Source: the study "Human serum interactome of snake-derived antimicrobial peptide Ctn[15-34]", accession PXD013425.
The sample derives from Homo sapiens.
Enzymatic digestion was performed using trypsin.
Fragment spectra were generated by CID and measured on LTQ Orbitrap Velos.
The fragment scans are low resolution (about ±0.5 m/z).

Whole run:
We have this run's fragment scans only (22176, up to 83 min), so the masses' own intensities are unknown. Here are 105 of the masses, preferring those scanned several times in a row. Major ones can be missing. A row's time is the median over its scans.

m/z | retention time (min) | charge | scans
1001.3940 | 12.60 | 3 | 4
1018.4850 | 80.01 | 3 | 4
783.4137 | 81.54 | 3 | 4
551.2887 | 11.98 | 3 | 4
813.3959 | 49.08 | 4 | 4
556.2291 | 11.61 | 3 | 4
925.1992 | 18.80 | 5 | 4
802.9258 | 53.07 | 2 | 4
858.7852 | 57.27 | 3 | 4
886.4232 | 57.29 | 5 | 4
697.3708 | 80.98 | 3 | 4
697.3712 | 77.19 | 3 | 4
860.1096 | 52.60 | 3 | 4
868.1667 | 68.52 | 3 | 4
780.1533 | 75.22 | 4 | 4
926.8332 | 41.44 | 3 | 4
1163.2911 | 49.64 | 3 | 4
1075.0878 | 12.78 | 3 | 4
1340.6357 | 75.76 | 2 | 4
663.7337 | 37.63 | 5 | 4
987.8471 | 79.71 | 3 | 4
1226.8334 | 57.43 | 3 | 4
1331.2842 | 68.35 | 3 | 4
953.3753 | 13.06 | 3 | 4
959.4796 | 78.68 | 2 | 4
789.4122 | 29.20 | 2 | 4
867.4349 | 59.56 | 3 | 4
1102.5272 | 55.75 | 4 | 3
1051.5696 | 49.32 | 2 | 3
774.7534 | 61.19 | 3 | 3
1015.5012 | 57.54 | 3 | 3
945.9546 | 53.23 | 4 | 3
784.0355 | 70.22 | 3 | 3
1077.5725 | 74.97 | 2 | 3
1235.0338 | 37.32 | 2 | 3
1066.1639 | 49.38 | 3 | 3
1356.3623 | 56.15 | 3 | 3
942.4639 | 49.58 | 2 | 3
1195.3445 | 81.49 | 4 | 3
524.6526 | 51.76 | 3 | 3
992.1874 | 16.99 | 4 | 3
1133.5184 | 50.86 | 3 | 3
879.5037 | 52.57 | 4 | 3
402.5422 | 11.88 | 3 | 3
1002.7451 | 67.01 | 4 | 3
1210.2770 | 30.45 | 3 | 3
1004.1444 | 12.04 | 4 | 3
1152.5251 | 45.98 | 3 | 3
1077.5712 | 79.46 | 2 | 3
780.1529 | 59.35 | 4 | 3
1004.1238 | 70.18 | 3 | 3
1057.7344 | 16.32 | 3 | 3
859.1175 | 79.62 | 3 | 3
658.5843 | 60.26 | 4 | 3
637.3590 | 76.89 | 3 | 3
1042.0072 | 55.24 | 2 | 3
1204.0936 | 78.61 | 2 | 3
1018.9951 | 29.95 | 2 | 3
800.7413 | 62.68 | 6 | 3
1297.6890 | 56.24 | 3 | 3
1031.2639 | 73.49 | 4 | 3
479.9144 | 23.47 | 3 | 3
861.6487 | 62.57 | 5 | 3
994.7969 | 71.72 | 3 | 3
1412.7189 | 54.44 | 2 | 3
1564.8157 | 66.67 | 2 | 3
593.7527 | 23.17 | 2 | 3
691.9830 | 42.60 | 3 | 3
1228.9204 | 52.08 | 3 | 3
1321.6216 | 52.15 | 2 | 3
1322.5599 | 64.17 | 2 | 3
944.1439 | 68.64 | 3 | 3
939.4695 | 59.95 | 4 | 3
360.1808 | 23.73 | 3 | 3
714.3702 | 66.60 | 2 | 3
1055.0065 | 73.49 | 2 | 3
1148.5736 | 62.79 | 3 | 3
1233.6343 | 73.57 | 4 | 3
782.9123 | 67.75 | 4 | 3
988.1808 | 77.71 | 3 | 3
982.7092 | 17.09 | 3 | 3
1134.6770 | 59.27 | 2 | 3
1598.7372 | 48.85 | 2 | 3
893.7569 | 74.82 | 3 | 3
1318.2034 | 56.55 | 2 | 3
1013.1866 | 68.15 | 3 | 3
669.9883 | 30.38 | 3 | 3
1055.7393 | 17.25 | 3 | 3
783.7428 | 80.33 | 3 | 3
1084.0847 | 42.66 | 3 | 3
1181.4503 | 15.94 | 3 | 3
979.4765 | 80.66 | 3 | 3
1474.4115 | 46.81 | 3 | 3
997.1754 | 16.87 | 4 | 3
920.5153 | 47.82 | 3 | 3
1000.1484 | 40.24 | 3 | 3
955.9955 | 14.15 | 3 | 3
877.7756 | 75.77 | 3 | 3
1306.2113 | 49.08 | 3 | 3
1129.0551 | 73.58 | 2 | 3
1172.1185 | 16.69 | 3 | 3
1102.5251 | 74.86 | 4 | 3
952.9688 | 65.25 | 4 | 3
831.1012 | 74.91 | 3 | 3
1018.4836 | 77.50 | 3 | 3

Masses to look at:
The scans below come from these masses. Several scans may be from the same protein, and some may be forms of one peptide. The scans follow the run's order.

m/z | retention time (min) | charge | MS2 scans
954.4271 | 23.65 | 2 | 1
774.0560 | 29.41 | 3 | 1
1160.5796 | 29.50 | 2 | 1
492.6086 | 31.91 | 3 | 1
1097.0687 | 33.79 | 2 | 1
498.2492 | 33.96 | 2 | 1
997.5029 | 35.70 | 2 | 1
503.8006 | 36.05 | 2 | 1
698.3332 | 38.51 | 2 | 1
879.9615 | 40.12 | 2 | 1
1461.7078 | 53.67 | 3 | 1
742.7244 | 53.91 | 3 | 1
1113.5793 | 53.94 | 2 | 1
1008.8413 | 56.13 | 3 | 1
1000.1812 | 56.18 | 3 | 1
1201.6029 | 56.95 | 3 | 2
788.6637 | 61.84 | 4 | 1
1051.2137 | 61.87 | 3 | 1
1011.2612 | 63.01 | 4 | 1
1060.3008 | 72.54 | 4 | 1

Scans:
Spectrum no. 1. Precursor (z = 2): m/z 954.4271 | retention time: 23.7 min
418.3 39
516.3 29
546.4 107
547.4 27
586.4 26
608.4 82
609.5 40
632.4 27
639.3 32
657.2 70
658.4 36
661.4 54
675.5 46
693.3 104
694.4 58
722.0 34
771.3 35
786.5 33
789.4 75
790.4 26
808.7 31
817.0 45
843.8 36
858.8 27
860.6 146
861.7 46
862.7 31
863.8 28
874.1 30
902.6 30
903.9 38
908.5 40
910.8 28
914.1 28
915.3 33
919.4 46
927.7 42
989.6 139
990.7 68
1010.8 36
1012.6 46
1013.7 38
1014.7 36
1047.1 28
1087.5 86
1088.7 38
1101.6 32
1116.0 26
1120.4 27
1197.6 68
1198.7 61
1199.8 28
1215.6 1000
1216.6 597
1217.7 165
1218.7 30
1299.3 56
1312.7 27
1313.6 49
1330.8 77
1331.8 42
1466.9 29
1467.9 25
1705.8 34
Matched peaks:
1215.6	y(11)
1216.6	y(11)+i
860.6	y(16)^2
989.6	y(9)
546.4	y(5)
693.3	b(7)
608.4	y(11)^2
1330.8	y(12)
789.4	y(7)
990.7	y(9)+i
1197.6	y(11)-H2O
694.4	b(7)+i
661.4	y(6)
1313.6	y(12)-NH3
919.4	b(9)
817.0	y(15)^2
1331.8	y(12)+i
902.6	y(8)
547.4	y(5)+i
1312.7	y(12)-H2O
790.4	b(8)
Peptide matches:
- TSSSSQDPESLQDRGEGK | 90%

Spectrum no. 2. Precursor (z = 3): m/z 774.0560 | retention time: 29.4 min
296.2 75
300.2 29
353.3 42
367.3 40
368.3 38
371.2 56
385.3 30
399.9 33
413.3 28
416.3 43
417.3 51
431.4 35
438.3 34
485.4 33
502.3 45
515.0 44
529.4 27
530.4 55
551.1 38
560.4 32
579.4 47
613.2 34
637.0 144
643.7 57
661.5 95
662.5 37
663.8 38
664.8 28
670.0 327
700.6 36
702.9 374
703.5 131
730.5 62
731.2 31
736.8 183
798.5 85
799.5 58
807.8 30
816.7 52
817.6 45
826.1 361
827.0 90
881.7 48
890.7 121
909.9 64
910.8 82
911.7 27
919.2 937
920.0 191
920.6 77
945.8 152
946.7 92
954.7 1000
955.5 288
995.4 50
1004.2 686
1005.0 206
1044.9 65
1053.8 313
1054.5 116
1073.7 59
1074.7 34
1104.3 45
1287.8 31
Matched peaks:
954.7	y(16)^2
919.2	y(15)^2
1004.2	y(17)^2
702.9	y(18)^3
826.1	y(13)^2
670.0	y(17)^3
1053.8	y(18)^2
736.8	y(19)^3
945.8	b(17)^2 or y(16)-H2O^2
637.0	y(16)^3
890.7	y(14)^2
661.5	y(5)
798.5	y(6)
1073.7	b(19)^2
1104.3	y(19)^2
662.5	y(5)+i
700.6	y(11)^2
431.4	y(3)
560.4	y(4)
Peptide matches:
- ITVVAGEHNIEETEHTEQKR | 99%

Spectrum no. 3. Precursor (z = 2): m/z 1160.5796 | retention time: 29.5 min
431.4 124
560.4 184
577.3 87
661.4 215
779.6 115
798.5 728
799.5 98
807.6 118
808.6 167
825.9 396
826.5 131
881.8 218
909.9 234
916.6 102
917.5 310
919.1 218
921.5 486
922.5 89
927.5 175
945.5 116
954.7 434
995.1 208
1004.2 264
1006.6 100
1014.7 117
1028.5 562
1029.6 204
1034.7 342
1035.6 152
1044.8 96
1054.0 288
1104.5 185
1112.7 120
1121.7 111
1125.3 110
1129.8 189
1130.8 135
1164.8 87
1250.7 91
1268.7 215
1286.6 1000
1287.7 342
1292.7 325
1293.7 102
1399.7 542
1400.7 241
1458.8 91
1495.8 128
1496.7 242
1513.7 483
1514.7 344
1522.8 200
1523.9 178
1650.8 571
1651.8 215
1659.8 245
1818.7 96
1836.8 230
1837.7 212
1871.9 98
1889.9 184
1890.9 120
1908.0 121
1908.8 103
Same neutral mass as scan 2, in a different charge state and at about the same time. The peaks in common include scan 2's y(5), y(6), y(13)^2, y(15)^2, y(16)^2, y(17)^2, y(18)^2 and y(19)^2.
Matched peaks:
1286.6	y(10)
798.5	y(6)
1650.8	y(13)
1028.5	y(8)
1399.7	y(11)
921.5	b(9)
1513.7	y(12)
954.7	y(16)^2
825.9	y(13)^2
1514.7	y(12)+i
1287.7	y(10)+i
1034.7	b(10)
1292.7	b(12)
1054.0	y(18)^2
1004.2	y(17)^2
1659.8	b(15)
1496.7	y(12)-NH3
1400.7	y(11)+i
1836.8	y(15)
919.1	y(15)^2
1651.8	y(13)+i
1268.7	y(10)-H2O
661.4	y(5)
1837.7	y(15)+i
995.1	y(17)-H2O^2
1029.6	y(8)+i
1522.8	b(14)
1104.5	y(19)^2
560.4	y(4)
1889.9	b(17)
1523.9	b(14)+i
927.5	y(7)
1035.6	b(10)+i
1495.8	y(12)-H2O
431.4	y(3)
1908.0	y(16)
945.5	b(17)^2 or y(16)-H2O^2
1908.8	y(16)+i
1293.7	b(12)+i
1871.9	b(17)-H2O
799.5	y(6)+i
922.5	b(9)+i
Peptide matches:
- ITVVAGEHNIEETEHTEQKR | 99%

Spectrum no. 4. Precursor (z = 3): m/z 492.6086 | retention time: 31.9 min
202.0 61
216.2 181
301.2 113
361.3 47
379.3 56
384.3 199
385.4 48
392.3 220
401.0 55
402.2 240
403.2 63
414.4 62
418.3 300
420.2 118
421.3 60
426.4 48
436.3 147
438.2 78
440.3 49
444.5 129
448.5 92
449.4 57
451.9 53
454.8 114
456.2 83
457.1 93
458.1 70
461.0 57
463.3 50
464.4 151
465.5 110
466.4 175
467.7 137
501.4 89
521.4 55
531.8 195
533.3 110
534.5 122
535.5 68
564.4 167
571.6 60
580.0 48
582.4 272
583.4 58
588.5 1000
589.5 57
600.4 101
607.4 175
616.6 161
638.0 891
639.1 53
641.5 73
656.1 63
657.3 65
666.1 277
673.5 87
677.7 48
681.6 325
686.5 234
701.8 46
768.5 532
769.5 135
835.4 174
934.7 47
Matched peaks:
588.5	y(10)^2
638.0	y(11)^2
681.6	y(12)^2
418.3	y(7)^2
531.8	y(9)^2
607.4	y(5)
835.4	y(7)
467.7	y(8)^2
454.8	y(12)^3
301.2	b(3)
641.5	b(6)
414.4	b(4)
202.0	b(2)
934.7	y(8)
Peptide matches:
- NSVIKVPMMNSKK | 99%

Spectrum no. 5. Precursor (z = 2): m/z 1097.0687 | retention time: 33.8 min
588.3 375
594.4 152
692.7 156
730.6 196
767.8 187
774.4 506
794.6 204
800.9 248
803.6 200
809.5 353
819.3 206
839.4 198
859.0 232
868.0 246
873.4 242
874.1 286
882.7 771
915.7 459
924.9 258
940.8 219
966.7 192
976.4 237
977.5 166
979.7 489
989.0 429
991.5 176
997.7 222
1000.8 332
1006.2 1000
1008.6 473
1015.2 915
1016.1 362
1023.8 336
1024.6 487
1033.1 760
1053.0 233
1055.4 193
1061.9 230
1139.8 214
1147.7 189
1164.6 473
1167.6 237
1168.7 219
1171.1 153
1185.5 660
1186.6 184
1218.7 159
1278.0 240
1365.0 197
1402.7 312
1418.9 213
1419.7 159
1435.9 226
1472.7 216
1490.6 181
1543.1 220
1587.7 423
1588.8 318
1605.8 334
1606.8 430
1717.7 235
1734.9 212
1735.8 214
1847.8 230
Matched peaks:
882.7	y(16)^2
1185.5	b(11)
774.4	y(7)
1164.6	y(10)
1008.6	y(9)
1587.7	b(15)-H2O
588.3	y(5)
1605.8	b(15)
1588.8	b(15)-H2O+i
1402.7	b(13)-NH3
868.0	b(16)^2
1167.6	b(11)-H2O
1717.7	b(16)-NH3
1847.8	b(17)
1435.9	y(13)
1168.7	b(11)-H2O+i
1472.7	b(14)-H2O
803.6	b(15)^2
839.4	y(15)^2
966.7	y(18)-H2O^2
1147.7	y(10)-NH3
1186.6	b(11)+i
1490.6	b(14)
991.5	y(9)-NH3
Peptide matches:
- ENADSLQASLRPHADELKAK | 99%

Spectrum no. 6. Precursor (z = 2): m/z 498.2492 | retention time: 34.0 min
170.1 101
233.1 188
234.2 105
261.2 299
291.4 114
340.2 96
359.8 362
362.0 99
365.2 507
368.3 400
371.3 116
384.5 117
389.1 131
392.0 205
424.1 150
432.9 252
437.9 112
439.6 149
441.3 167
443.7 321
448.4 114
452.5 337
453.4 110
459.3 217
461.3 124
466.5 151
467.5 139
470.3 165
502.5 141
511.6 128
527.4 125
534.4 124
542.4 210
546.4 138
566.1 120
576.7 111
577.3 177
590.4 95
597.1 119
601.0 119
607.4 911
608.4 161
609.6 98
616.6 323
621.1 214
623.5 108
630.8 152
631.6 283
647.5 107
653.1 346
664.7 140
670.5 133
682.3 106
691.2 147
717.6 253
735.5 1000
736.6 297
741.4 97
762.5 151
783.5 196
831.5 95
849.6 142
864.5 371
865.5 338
Matched peaks:
735.5	y(6)
607.4	y(5)
365.2	y(3)
368.3	y(6)^2
864.5	y(7)
261.2	b(2)
736.6	y(6)+i
432.9	y(7)^2
233.1	a(2)
608.4	y(5)+i
762.5	b(6)
371.3	b(3)-H2O
234.2	y(2)
831.5	b(7)-H2O
Peptide matches:
- MEKLEMSK | 99%

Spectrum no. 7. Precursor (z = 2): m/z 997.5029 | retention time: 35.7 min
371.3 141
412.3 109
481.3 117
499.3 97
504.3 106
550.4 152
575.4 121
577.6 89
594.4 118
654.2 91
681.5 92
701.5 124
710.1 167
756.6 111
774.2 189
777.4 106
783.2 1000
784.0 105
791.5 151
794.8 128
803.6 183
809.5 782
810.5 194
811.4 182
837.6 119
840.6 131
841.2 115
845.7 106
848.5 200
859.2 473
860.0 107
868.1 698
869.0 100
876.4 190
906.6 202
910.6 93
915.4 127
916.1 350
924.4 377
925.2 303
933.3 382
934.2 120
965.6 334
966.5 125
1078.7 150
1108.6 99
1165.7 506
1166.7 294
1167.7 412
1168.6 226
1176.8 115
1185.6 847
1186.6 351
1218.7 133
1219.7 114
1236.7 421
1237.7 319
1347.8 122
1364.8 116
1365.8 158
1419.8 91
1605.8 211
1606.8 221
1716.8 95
Compared with scan 5, the neutral mass is about 199.13 Da lighter. Recurring here: scan 5's b(11), b(15), b(15)^2 and b(16)^2. Shifted by that mass, divided by the ion's charge: that scan's y(7) to 575.4 (y(5) here), y(9) to 809.5 (y(7) here), y(10) to 965.6 (y(8) here), y(13) to 1236.7 (y(11) here), y(16)^2 to 783.2 (y(14)^2 here).
Matched peaks:
783.2	y(14)^2
1185.6	b(11)
809.5	y(7)
868.1	b(16)^2
1165.7	y(10)
1236.7	y(11)
933.3	y(17)^2
1186.6	b(11)+i
965.6	y(8)
1237.7	y(11)+i
1166.7	y(10)+i
1606.8	b(15)+i
1605.8	b(15)
810.5	y(7)+i
774.2	y(14)-H2O^2
803.6	b(15)^2
791.5	y(7)-H2O
1078.7	y(9)
371.3	y(3)-H2O
1218.7	y(11)-H2O
840.6	y(15)^2
966.5	y(8)+i
575.4	y(5)
1364.8	y(12)
412.3	b(4)-H2O
504.3	y(4)
499.3	b(5)-H2O
1716.8	b(16)-H2O
1419.8	b(13)
Peptide matches:
- ENADSLQASLRPHADELK | 99%

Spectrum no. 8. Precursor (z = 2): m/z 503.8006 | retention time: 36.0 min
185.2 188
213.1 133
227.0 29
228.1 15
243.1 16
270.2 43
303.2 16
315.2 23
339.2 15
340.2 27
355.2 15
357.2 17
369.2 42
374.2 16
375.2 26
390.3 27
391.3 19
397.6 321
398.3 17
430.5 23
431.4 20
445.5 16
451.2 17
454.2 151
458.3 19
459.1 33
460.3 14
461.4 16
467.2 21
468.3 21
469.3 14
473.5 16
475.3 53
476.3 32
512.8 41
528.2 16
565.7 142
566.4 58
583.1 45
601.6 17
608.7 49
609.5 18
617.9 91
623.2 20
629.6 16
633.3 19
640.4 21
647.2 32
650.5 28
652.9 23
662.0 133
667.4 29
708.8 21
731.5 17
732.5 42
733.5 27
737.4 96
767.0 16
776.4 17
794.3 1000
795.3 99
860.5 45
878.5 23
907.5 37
Matched peaks:
794.3	y(6)
397.6	y(6)^2
185.2	a(2)
454.2	y(7)^2
213.1	b(2)
795.3	y(6)+i
475.3	b(4)
860.5	b(7)
732.5	b(6)
907.5	y(7)
Peptide matches:
- VLFDEKKK | 99%

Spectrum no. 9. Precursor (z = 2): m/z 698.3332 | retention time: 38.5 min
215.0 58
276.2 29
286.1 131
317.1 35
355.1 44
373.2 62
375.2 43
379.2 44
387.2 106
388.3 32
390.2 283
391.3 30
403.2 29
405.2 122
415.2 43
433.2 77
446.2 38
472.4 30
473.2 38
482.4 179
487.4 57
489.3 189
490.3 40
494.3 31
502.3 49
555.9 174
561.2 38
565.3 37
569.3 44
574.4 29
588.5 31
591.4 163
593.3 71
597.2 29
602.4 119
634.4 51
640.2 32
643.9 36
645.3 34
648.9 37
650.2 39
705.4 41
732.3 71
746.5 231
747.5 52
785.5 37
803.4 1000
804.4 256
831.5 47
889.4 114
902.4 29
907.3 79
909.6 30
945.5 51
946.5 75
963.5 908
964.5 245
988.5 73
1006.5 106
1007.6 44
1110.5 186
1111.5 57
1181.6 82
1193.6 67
Matched peaks:
803.4	y(8)
963.5	y(9)
390.2	y(3)
804.4	y(8)+i
964.5	y(9)+i
746.5	y(7)
489.3	y(4)
1110.5	y(10)
482.4	y(9)^2
555.9	y(10)^2
591.4	y(11)^2
286.1	b(3)
405.2	a(4)
602.4	y(5)
889.4	b(9)-H2O
1006.5	b(10)
1181.6	y(11)
907.3	b(9)
433.2	b(4)
946.5	y(9)-NH3
988.5	b(10)-H2O
593.3	b(5)
373.2	y(3)-NH3
215.0	b(2)
1111.5	y(10)+i
747.5	y(7)+i
945.5	y(9)-H2O
1007.6	b(10)+i
415.2	b(4)-H2O
490.3	y(4)+i
650.2	b(6)
785.5	y(8)-H2O
648.9	y(12)^2
565.3	a(5)
391.3	y(3)+i
472.4	y(4)-NH3
276.2	y(2)
Peptide matches:
- VDAFC[Carbamidomethyl]GGSIVNEK | 99%

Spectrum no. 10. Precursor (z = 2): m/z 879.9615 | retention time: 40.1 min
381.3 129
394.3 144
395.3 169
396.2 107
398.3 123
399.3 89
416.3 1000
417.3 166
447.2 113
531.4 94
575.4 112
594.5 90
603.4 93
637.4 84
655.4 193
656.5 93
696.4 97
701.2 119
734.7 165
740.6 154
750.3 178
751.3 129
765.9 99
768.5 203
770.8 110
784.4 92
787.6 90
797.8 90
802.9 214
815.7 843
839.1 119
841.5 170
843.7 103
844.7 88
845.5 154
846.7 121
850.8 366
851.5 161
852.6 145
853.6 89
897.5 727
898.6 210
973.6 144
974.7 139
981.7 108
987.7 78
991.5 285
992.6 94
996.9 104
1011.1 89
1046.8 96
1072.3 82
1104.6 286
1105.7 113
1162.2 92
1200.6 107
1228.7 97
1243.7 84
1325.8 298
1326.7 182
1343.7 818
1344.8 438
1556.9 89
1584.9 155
Matched peaks:
416.3	y(3)
815.7	y(13)^2
1343.7	b(11)
897.5	b(7)
1344.8	b(11)+i
1104.6	y(9)
991.5	y(8)
898.6	b(7)+i
768.5	b(6)
655.4	b(5)
417.3	y(3)+i
1584.9	b(13)
398.3	y(3)-H2O
1105.7	y(9)+i
1228.7	b(10)
992.6	y(8)+i
531.4	y(4)
656.5	b(5)+i
1556.9	a(13)
637.4	b(5)-H2O
Peptide matches:
- ELQQRLEPYADQLR | 99%

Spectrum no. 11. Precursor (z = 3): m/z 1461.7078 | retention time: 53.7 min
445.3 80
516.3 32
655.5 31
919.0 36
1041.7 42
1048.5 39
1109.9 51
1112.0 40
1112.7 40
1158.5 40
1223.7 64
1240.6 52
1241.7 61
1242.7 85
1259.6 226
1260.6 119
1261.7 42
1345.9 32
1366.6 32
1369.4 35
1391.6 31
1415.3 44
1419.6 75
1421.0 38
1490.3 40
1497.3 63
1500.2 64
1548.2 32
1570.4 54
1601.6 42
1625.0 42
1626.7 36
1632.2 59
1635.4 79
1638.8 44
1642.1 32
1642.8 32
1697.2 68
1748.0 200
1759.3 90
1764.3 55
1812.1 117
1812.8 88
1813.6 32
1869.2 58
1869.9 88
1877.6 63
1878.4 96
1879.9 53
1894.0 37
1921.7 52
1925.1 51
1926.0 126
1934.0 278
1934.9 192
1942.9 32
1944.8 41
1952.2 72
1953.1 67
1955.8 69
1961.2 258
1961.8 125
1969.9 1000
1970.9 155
Matched peaks:
1969.9	b(33)^2
1934.0	b(32)^2
1961.2	b(33)-NH3^2
1259.6	b(11)
1748.0	b(29)^2
1260.6	b(11)+i
1812.1	b(30)^2
1242.7	b(11)-NH3
445.3	y(4)
1877.6	b(31)^2
1241.7	b(11)-H2O
516.3	y(5)
Peptide matches:
- EKESQDKTLSLPELEQQQEQQQEQQQEQVQMLAPLES selected as M+1 | 55%

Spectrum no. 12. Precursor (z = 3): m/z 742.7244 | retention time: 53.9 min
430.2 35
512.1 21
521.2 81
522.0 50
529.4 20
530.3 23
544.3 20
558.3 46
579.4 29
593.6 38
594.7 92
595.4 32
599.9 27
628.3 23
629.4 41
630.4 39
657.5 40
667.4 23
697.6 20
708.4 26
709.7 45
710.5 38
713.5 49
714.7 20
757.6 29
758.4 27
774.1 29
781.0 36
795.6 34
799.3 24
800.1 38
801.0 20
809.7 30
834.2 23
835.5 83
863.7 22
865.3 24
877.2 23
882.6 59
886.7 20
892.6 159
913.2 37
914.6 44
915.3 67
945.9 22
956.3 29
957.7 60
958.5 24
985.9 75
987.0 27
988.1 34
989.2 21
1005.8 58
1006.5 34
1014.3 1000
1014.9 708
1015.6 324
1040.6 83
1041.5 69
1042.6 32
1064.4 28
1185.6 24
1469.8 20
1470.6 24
Matched peaks:
1014.3	y(19)^2
892.6	b(10)-H2O or y(16)^2
594.7	y(10)^2
1040.6	b(20)^2
835.5	y(15)^2 or b(9)-H2O
521.2	y(9)^2
957.7	y(17)^2
629.4	y(6)
1470.6	y(13)
1185.6	b(12)
530.3	y(5)
628.3	b(7)
Peptide matches:
- VVGGEDAKPGQFPWQ[Deamidated]VVLNGK | 80%
- VVGGEDAKPGQFPWQVVLN[Deamidated]GK | 15%
Localization is not certain.

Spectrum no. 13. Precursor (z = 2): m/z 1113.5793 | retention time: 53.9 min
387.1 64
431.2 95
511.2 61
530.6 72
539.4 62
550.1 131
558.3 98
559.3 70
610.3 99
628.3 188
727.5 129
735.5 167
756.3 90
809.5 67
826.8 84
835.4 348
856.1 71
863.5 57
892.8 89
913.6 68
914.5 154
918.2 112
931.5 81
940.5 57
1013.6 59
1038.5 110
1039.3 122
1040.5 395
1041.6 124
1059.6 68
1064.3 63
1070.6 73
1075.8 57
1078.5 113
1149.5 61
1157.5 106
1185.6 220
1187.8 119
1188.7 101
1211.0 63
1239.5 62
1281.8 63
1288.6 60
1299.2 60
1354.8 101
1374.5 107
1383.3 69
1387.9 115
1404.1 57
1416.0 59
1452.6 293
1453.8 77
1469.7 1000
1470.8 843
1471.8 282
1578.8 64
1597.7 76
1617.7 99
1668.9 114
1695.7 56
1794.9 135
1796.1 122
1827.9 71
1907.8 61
Matched peaks:
1469.7	y(13)
1470.8	y(13)+i
1040.5	y(9)
835.4	b(9)-H2O or y(15)^2
1452.6	y(13)-NH3
1185.6	b(12)
628.3	b(7)
735.5	y(13)^2
1794.9	b(17)
1041.6	y(9)+i
1187.8	y(10)
1668.9	y(15)
1038.5	b(11)
1188.7	y(10)+i
610.3	b(7)-H2O
431.2	y(4)
756.3	b(8)
892.8	y(16)^2
1453.8	y(13)-NH3+i
1578.8	b(15)-H2O
1907.8	b(18)
1695.7	b(16)
Peptide matches:
- VVGGEDAKPGQFPWQVVLNGK selected as M+1 | 35%
- VVGGEDAKPGQFPWQVVLN[Deamidated]GK | 35%
- VVGGEDAKPGQFPWQ[Deamidated]VVLNGK | 15%

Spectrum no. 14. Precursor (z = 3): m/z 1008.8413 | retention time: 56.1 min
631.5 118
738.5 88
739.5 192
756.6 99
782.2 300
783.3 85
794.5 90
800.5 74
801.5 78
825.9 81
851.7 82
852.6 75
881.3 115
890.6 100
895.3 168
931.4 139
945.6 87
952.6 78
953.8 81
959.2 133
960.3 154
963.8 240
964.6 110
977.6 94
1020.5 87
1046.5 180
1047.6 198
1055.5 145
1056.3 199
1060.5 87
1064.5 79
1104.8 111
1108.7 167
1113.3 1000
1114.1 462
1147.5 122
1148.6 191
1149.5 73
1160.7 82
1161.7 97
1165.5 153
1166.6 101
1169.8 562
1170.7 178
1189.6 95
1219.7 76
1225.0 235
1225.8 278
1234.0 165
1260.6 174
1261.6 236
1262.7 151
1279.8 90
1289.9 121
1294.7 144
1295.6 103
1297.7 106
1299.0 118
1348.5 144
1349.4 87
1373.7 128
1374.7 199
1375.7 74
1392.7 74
Matched peaks:
1113.3	y(20)^2
1169.8	y(21)^2
1261.6	b(23)^2
1056.3	y(19)^2
1374.7	b(12)
1108.7	y(10)
1234.0	y(22)^2
1294.7	y(12)
1348.5	y(24)^2
959.2	b(17)^2
631.5	y(6)
1297.7	y(23)^2
1295.6	y(12)+i
890.6	y(16)^2
794.5	y(7)
1020.5	y(18)^2
825.9	y(15)^2
1219.7	y(11)-H2O
800.5	b(7)
Peptide matches:
- SELTQQLNALFQ[Deamidated]DKLGEVNTYAGDLQK | 80%
- SELTQQLN[Deamidated]ALFQDKLGEVNTYAGDLQK | 15%
Localization is not certain.

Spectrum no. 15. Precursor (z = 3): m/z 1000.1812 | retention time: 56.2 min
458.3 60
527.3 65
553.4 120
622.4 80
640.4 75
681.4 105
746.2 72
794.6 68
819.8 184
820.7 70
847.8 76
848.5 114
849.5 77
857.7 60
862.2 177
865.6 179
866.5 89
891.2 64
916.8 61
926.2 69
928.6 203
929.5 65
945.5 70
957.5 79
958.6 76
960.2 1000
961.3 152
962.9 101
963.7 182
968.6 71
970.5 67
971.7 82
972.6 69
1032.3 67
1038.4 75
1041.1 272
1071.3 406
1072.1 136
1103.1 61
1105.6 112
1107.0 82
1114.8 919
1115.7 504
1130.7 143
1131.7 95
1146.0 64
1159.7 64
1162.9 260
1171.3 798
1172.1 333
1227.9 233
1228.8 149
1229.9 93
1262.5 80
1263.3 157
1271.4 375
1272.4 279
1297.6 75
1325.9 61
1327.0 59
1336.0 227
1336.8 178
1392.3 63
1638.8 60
Matched peaks:
1114.8	y(19)^2
1171.3	y(20)^2
1071.3	y(18)^2
1271.4	y(22)^2
1227.9	y(21)^2
1336.0	y(23)^2
928.6	y(24)^3
819.8	y(14)^2
865.6	y(8)
1130.7	y(10)
553.4	y(5)
848.5	y(8)-NH3
1105.6	y(19)-H2O^2
681.4	y(6)
1131.7	y(10)+i
866.5	y(8)+i
849.5	y(8)-NH3+i
640.4	b(6)-H2O
926.2	b(16)-H2O^2
794.6	y(7)
527.3	b(5)-H2O
1159.7	b(20)^2
1392.3	y(24)^2
1103.1	b(19)^2
1325.9	b(23)^2
458.3	b(4)
Peptide matches:
- TNLESILSYPKDFTC[Carbamidomethyl]VHQALKGFTTK | 99%

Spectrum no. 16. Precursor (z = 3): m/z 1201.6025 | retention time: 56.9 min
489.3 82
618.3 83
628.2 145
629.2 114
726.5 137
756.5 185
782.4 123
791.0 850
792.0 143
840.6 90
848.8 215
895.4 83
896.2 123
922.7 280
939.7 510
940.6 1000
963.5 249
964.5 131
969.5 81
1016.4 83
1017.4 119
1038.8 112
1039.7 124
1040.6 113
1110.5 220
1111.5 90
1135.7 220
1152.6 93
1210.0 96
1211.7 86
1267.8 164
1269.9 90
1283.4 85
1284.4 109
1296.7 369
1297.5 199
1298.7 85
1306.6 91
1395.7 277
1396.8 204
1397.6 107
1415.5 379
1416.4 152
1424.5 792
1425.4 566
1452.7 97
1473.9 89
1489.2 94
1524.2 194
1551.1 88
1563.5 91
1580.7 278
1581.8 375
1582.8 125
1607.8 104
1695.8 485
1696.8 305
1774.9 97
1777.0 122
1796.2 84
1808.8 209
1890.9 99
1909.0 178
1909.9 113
Compared with scan 9, the neutral mass is about 2207.13 Da heavier. The peaks in common include that scan's y(4), y(9) and y(10).
Matched peaks:
791.0	y(15)^2
1424.5	y(26)^2
1695.8	y(16) or b(16)
1581.8	y(29)^2
1296.7	y(12)
1580.7	y(15)
1395.7	y(13)
963.5	y(9)
1110.5	y(10)
1135.7	y(32)^3
848.8	b(16)^2 or y(16)^2
1808.8	y(17)
1396.8	y(13)+i
1297.5	y(12)+i
1524.2	y(28)^2
756.5	b(8)
628.2	b(7)
964.5	y(9)+i
896.2	y(17)-H2O^2
1777.0	b(17)-H2O
1607.8	b(31)^2
1890.9	y(18)-NH3 or b(18)-NH3
1210.0	y(22)^2
1111.5	y(10)+i
1211.7	b(23)^2
1283.4	y(23)^2
1016.4	y(28)^3
489.3	y(4)
Peptide matches:
- VVGGEDAKPGQFPWQVVLN[Deamidated]GKVDAFC[Carbamidomethyl]GGSIVNEK | 80%

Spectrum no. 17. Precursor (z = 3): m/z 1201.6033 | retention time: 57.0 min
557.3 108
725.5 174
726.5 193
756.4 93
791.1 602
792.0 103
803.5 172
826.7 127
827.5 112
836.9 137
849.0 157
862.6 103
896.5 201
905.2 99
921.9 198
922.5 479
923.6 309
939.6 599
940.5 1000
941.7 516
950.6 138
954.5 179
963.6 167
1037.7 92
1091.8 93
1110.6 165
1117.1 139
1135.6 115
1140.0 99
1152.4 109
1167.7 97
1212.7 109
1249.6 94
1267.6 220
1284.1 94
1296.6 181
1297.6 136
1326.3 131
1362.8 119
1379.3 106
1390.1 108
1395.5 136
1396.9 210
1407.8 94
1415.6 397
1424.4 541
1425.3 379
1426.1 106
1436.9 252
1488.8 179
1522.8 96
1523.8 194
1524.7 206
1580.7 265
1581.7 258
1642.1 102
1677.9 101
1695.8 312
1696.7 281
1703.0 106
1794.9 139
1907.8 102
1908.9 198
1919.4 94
Matched peaks:
791.1	y(15)^2
1424.4	y(26)^2
1695.8	y(16) or b(16)
1580.7	y(15)
1581.7	y(15)+i
1523.8	y(28)^2 or y(14)
1296.6	y(12)
954.5	y(18)^2 or b(18)^2
803.5	y(8)
1110.6	y(10)
1794.9	b(17)
1297.6	y(12)+i
1395.5	y(13)
1135.6	y(32)^3
557.3	b(6)
1703.0	y(32)^2
1907.8	y(18) or b(18)
905.2	y(17)^2
756.4	b(8)
Peptide matches:
- VVGGEDAKPGQFPWQVVLN[Deamidated]GKVDAFC[Carbamidomethyl]GGSIVNEK | 75%

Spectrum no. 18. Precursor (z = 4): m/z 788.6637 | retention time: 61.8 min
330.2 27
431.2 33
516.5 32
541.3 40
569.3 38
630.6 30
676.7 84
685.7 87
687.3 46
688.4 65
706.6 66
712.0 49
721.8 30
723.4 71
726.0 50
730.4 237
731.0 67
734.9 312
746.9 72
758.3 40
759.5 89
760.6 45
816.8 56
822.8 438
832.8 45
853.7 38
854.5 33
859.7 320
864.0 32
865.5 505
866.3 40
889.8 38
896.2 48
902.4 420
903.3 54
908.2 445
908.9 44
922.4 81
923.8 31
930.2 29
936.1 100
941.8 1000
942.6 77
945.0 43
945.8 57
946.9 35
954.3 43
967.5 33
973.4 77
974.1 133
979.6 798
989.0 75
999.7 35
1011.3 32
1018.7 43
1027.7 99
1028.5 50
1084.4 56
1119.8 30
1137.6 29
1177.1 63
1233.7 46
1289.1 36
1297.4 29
Matched peaks:
941.8	y(25)^3
979.6	y(26)^3
865.5	b(15)^2 or y(23)^3
908.2	y(24)^3
822.8	y(22)^3
1027.7	y(18)^2
759.5	y(7)
685.7	y(18)^3
922.4	y(8)
688.4	y(6)
687.3	b(6)
760.6	y(7)+i
541.3	b(5)-H2O
967.5	b(9)-H2O
431.2	b(4)
516.5	y(4)
1297.4	y(23)^2
1137.6	y(10)
330.2	b(3)
Peptide matches:
- SELTQQLNALFQDKLGEVNTYAGDLQKK | 99%

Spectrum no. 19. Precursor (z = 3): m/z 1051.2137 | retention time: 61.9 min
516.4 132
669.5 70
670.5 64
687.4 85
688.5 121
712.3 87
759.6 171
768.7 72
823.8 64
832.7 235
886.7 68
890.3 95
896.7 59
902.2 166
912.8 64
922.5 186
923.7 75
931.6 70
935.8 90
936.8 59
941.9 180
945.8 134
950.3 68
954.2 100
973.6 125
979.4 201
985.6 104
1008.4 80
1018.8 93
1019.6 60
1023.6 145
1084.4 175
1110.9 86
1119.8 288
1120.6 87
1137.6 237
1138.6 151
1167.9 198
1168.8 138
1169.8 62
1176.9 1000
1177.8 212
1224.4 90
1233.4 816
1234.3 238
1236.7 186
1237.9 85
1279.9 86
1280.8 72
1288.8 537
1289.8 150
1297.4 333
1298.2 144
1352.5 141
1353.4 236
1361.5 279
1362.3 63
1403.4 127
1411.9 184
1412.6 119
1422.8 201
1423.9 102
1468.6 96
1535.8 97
The same neutral mass as scan 18, in a different charge state and at about the same time. Shared peaks include scan 18's y(4), y(6), y(7), y(8), y(10), y(23)^2, y(25)^3 and y(26)^3.
Matched peaks:
1176.9	y(21)^2
1233.4	y(22)^2
1297.4	y(23)^2
1119.8	y(20)^2
1361.5	y(24)^2
1137.6	y(10)
832.7	y(15)^2
1422.8	y(13)
979.4	y(26)^3
1167.9	y(21)-H2O^2
1236.7	y(11)
922.5	y(8)
1411.9	y(25)^2
941.9	y(25)^3
1084.4	y(19)^2
759.6	y(7)
1138.6	y(10)+i
1023.6	y(9)
516.4	y(4)
688.5	y(6)
985.6	b(9)
1423.9	y(13)+i
954.2	y(17)^2
1535.8	y(14)
1468.6	y(26)^2
890.3	y(16)^2
1237.9	y(11)+i
687.4	b(6)
1008.4	b(18)^2
923.7	y(8)+i
768.7	y(14)^2
669.5	b(6)-H2O
Peptide matches:
- SELTQQLNALFQDKLGEVNTYAGDLQKK | 99%

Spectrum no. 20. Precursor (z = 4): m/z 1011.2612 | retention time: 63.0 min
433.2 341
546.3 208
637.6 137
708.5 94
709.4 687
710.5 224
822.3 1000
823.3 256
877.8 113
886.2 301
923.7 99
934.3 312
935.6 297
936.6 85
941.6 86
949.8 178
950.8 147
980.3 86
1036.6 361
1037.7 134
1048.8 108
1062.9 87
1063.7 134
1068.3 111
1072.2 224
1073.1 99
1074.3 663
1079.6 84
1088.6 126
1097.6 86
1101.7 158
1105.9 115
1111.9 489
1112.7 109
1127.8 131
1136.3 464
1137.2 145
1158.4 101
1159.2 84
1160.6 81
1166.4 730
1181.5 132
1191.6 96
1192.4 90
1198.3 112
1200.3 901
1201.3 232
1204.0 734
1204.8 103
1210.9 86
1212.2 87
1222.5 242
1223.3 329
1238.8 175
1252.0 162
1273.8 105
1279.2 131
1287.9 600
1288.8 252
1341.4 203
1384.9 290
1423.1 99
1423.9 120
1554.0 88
Matched peaks:
822.3	y(7)
1200.3	b(20)^2
1204.0	b(31)^3
709.4	y(6)
1074.3	b(28)^3
1111.9	b(29)^3
1136.3	b(19)^2
1036.6	b(27)^3
433.2	y(4)
934.3	b(16)^2
886.2	y(16)^2
935.6	y(8)
1384.9	b(24)^2
823.3	y(7)+i
710.5	y(6)+i
1072.2	b(18)^2
546.3	y(5)
1341.4	b(23)^2
1238.8	y(21)^2
637.6	y(11)^2
1181.5	y(20)^2
1088.6	y(19)^2
1048.8	y(9)
1273.8	y(11)
923.7	b(24)^3
1554.0	b(27)^2
936.6	y(8)+i
Peptide matches:
- SSQSLLHSN[Deamidated]GYNYLDWYLQKPGQSPQLLIYLGSNR selected as M+1 | 70%
- SSQSLLHSN[Deamidated]GYN[Deamidated]YLDWYLQKPGQSPQLLIYLGSNR | 5%

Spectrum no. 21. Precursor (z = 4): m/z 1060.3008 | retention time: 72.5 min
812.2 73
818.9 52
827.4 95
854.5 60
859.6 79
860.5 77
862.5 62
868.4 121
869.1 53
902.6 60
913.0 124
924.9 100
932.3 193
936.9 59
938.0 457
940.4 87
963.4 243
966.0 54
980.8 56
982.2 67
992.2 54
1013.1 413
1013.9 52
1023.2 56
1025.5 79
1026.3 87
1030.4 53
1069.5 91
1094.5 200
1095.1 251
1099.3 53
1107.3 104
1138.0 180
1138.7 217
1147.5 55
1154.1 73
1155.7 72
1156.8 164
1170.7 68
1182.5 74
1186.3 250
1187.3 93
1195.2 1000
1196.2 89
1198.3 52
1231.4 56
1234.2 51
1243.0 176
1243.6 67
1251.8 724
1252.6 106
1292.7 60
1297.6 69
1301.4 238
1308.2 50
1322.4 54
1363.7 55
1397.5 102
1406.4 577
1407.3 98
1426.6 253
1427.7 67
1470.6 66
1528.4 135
Matched peaks:
1195.2	y(20)^2
1251.8	y(21)^2
1406.4	y(24)^2
938.0	y(24)^3
1013.1	y(17)^2
1426.6	b(12)
1186.3	y(20)-H2O^2
1301.4	y(22)^2
1094.5	y(18)^2
1138.0	y(19)^2 or y(29)^3
1156.8	b(20)^2
1528.4	y(26)^2
913.0	y(15)^2
1107.3	b(19)^2
924.9	b(16)^2
827.4	b(7)
1069.5	b(9)
940.4	b(8)
1182.5	b(10)
1155.7	y(9)
1297.6	b(11)
1427.7	b(12)+i
Peptide matches:
- YNHDIALLELDEPLVLNSYVTPIC[Carbamidomethyl]IADKEYTNIFLK selected as M+1 | 90%

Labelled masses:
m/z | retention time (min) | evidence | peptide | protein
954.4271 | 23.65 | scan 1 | TSSSSQDPESLQDRGEGK | SERPING1
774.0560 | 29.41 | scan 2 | ITVVAGEHNIEETEHTEQKR | F9
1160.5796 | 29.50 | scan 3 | ITVVAGEHNIEETEHTEQKR | F9
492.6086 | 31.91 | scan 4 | NSVIKVPMMNSKK | SERPING1
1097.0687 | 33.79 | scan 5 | ENADSLQASLRPHADELKAK | APOA4
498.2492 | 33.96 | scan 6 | MEKLEMSK | SERPING1
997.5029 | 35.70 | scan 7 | ENADSLQASLRPHADELK | APOA4
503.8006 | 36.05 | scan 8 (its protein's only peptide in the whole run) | VLFDEKKK | PLXNC1 (rests on one peptide)
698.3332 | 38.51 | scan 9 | VDAFC[Carbamidomethyl]GGSIVNEK | F9
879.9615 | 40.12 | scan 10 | ELQQRLEPYADQLR | APOA4
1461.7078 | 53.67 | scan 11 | EKESQDKTLSLPELEQQQEQQQEQQQEQVQMLAPLES selected as M+1 (uncertain) | APOA4, if the peptide is right
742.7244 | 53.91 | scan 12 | VVGGEDAKPGQFPWQ[Deamidated]VVLNGK (site uncertain) | F9
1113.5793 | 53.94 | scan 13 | VVGGEDAKPGQFPWQVVLNGK selected as M+1 (modification uncertain) | F9
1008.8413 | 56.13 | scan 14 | SELTQQLNALFQ[Deamidated]DKLGEVNTYAGDLQK (site uncertain) | APOA4
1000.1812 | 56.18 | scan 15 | TNLESILSYPKDFTC[Carbamidomethyl]VHQALKGFTTK | SERPING1
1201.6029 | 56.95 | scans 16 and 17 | VVGGEDAKPGQFPWQVVLN[Deamidated]GKVDAFC[Carbamidomethyl]GGSIVNEK (uncertain) | F9, if the peptide is right
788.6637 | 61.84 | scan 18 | SELTQQLNALFQDKLGEVNTYAGDLQKK | APOA4
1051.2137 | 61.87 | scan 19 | SELTQQLNALFQDKLGEVNTYAGDLQKK | APOA4
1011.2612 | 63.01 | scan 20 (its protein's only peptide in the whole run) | SSQSLLHSN[Deamidated]GYNYLDWYLQKPGQSPQLLIYLGSNR selected as M+1 (uncertain) | IGKV2D-28, if the peptide is right (rests on one peptide)
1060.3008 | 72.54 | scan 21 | YNHDIALLELDEPLVLNSYVTPIC[Carbamidomethyl]IADKEYTNIFLK selected as M+1 | F9

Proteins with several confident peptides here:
- Scans 1, 4, 6 and 15: 4 peptides of Plasma protease C1 inhibitor (SERPING1, P05155). These scans cover residues 27-44, 191-216, 317-329 and 383-390 of its 500 residues.
- Scans 2, 3, 9, 12, 13 and 21: 4 peptides of Coagulation factor IX (F9, P00740). These scans cover residues 227-260, 275-294 and 312-347 of its 461 residues. Scans 16 and 17 may belong here too.
- Scans 5, 7, 10, 14, 18 and 19: 5 peptides of Apolipoprotein A-IV (APOA4, P06727). These scans cover residues 52-79, 130-143 and 170-189 of its 396 residues. Scan 11 may belong here too.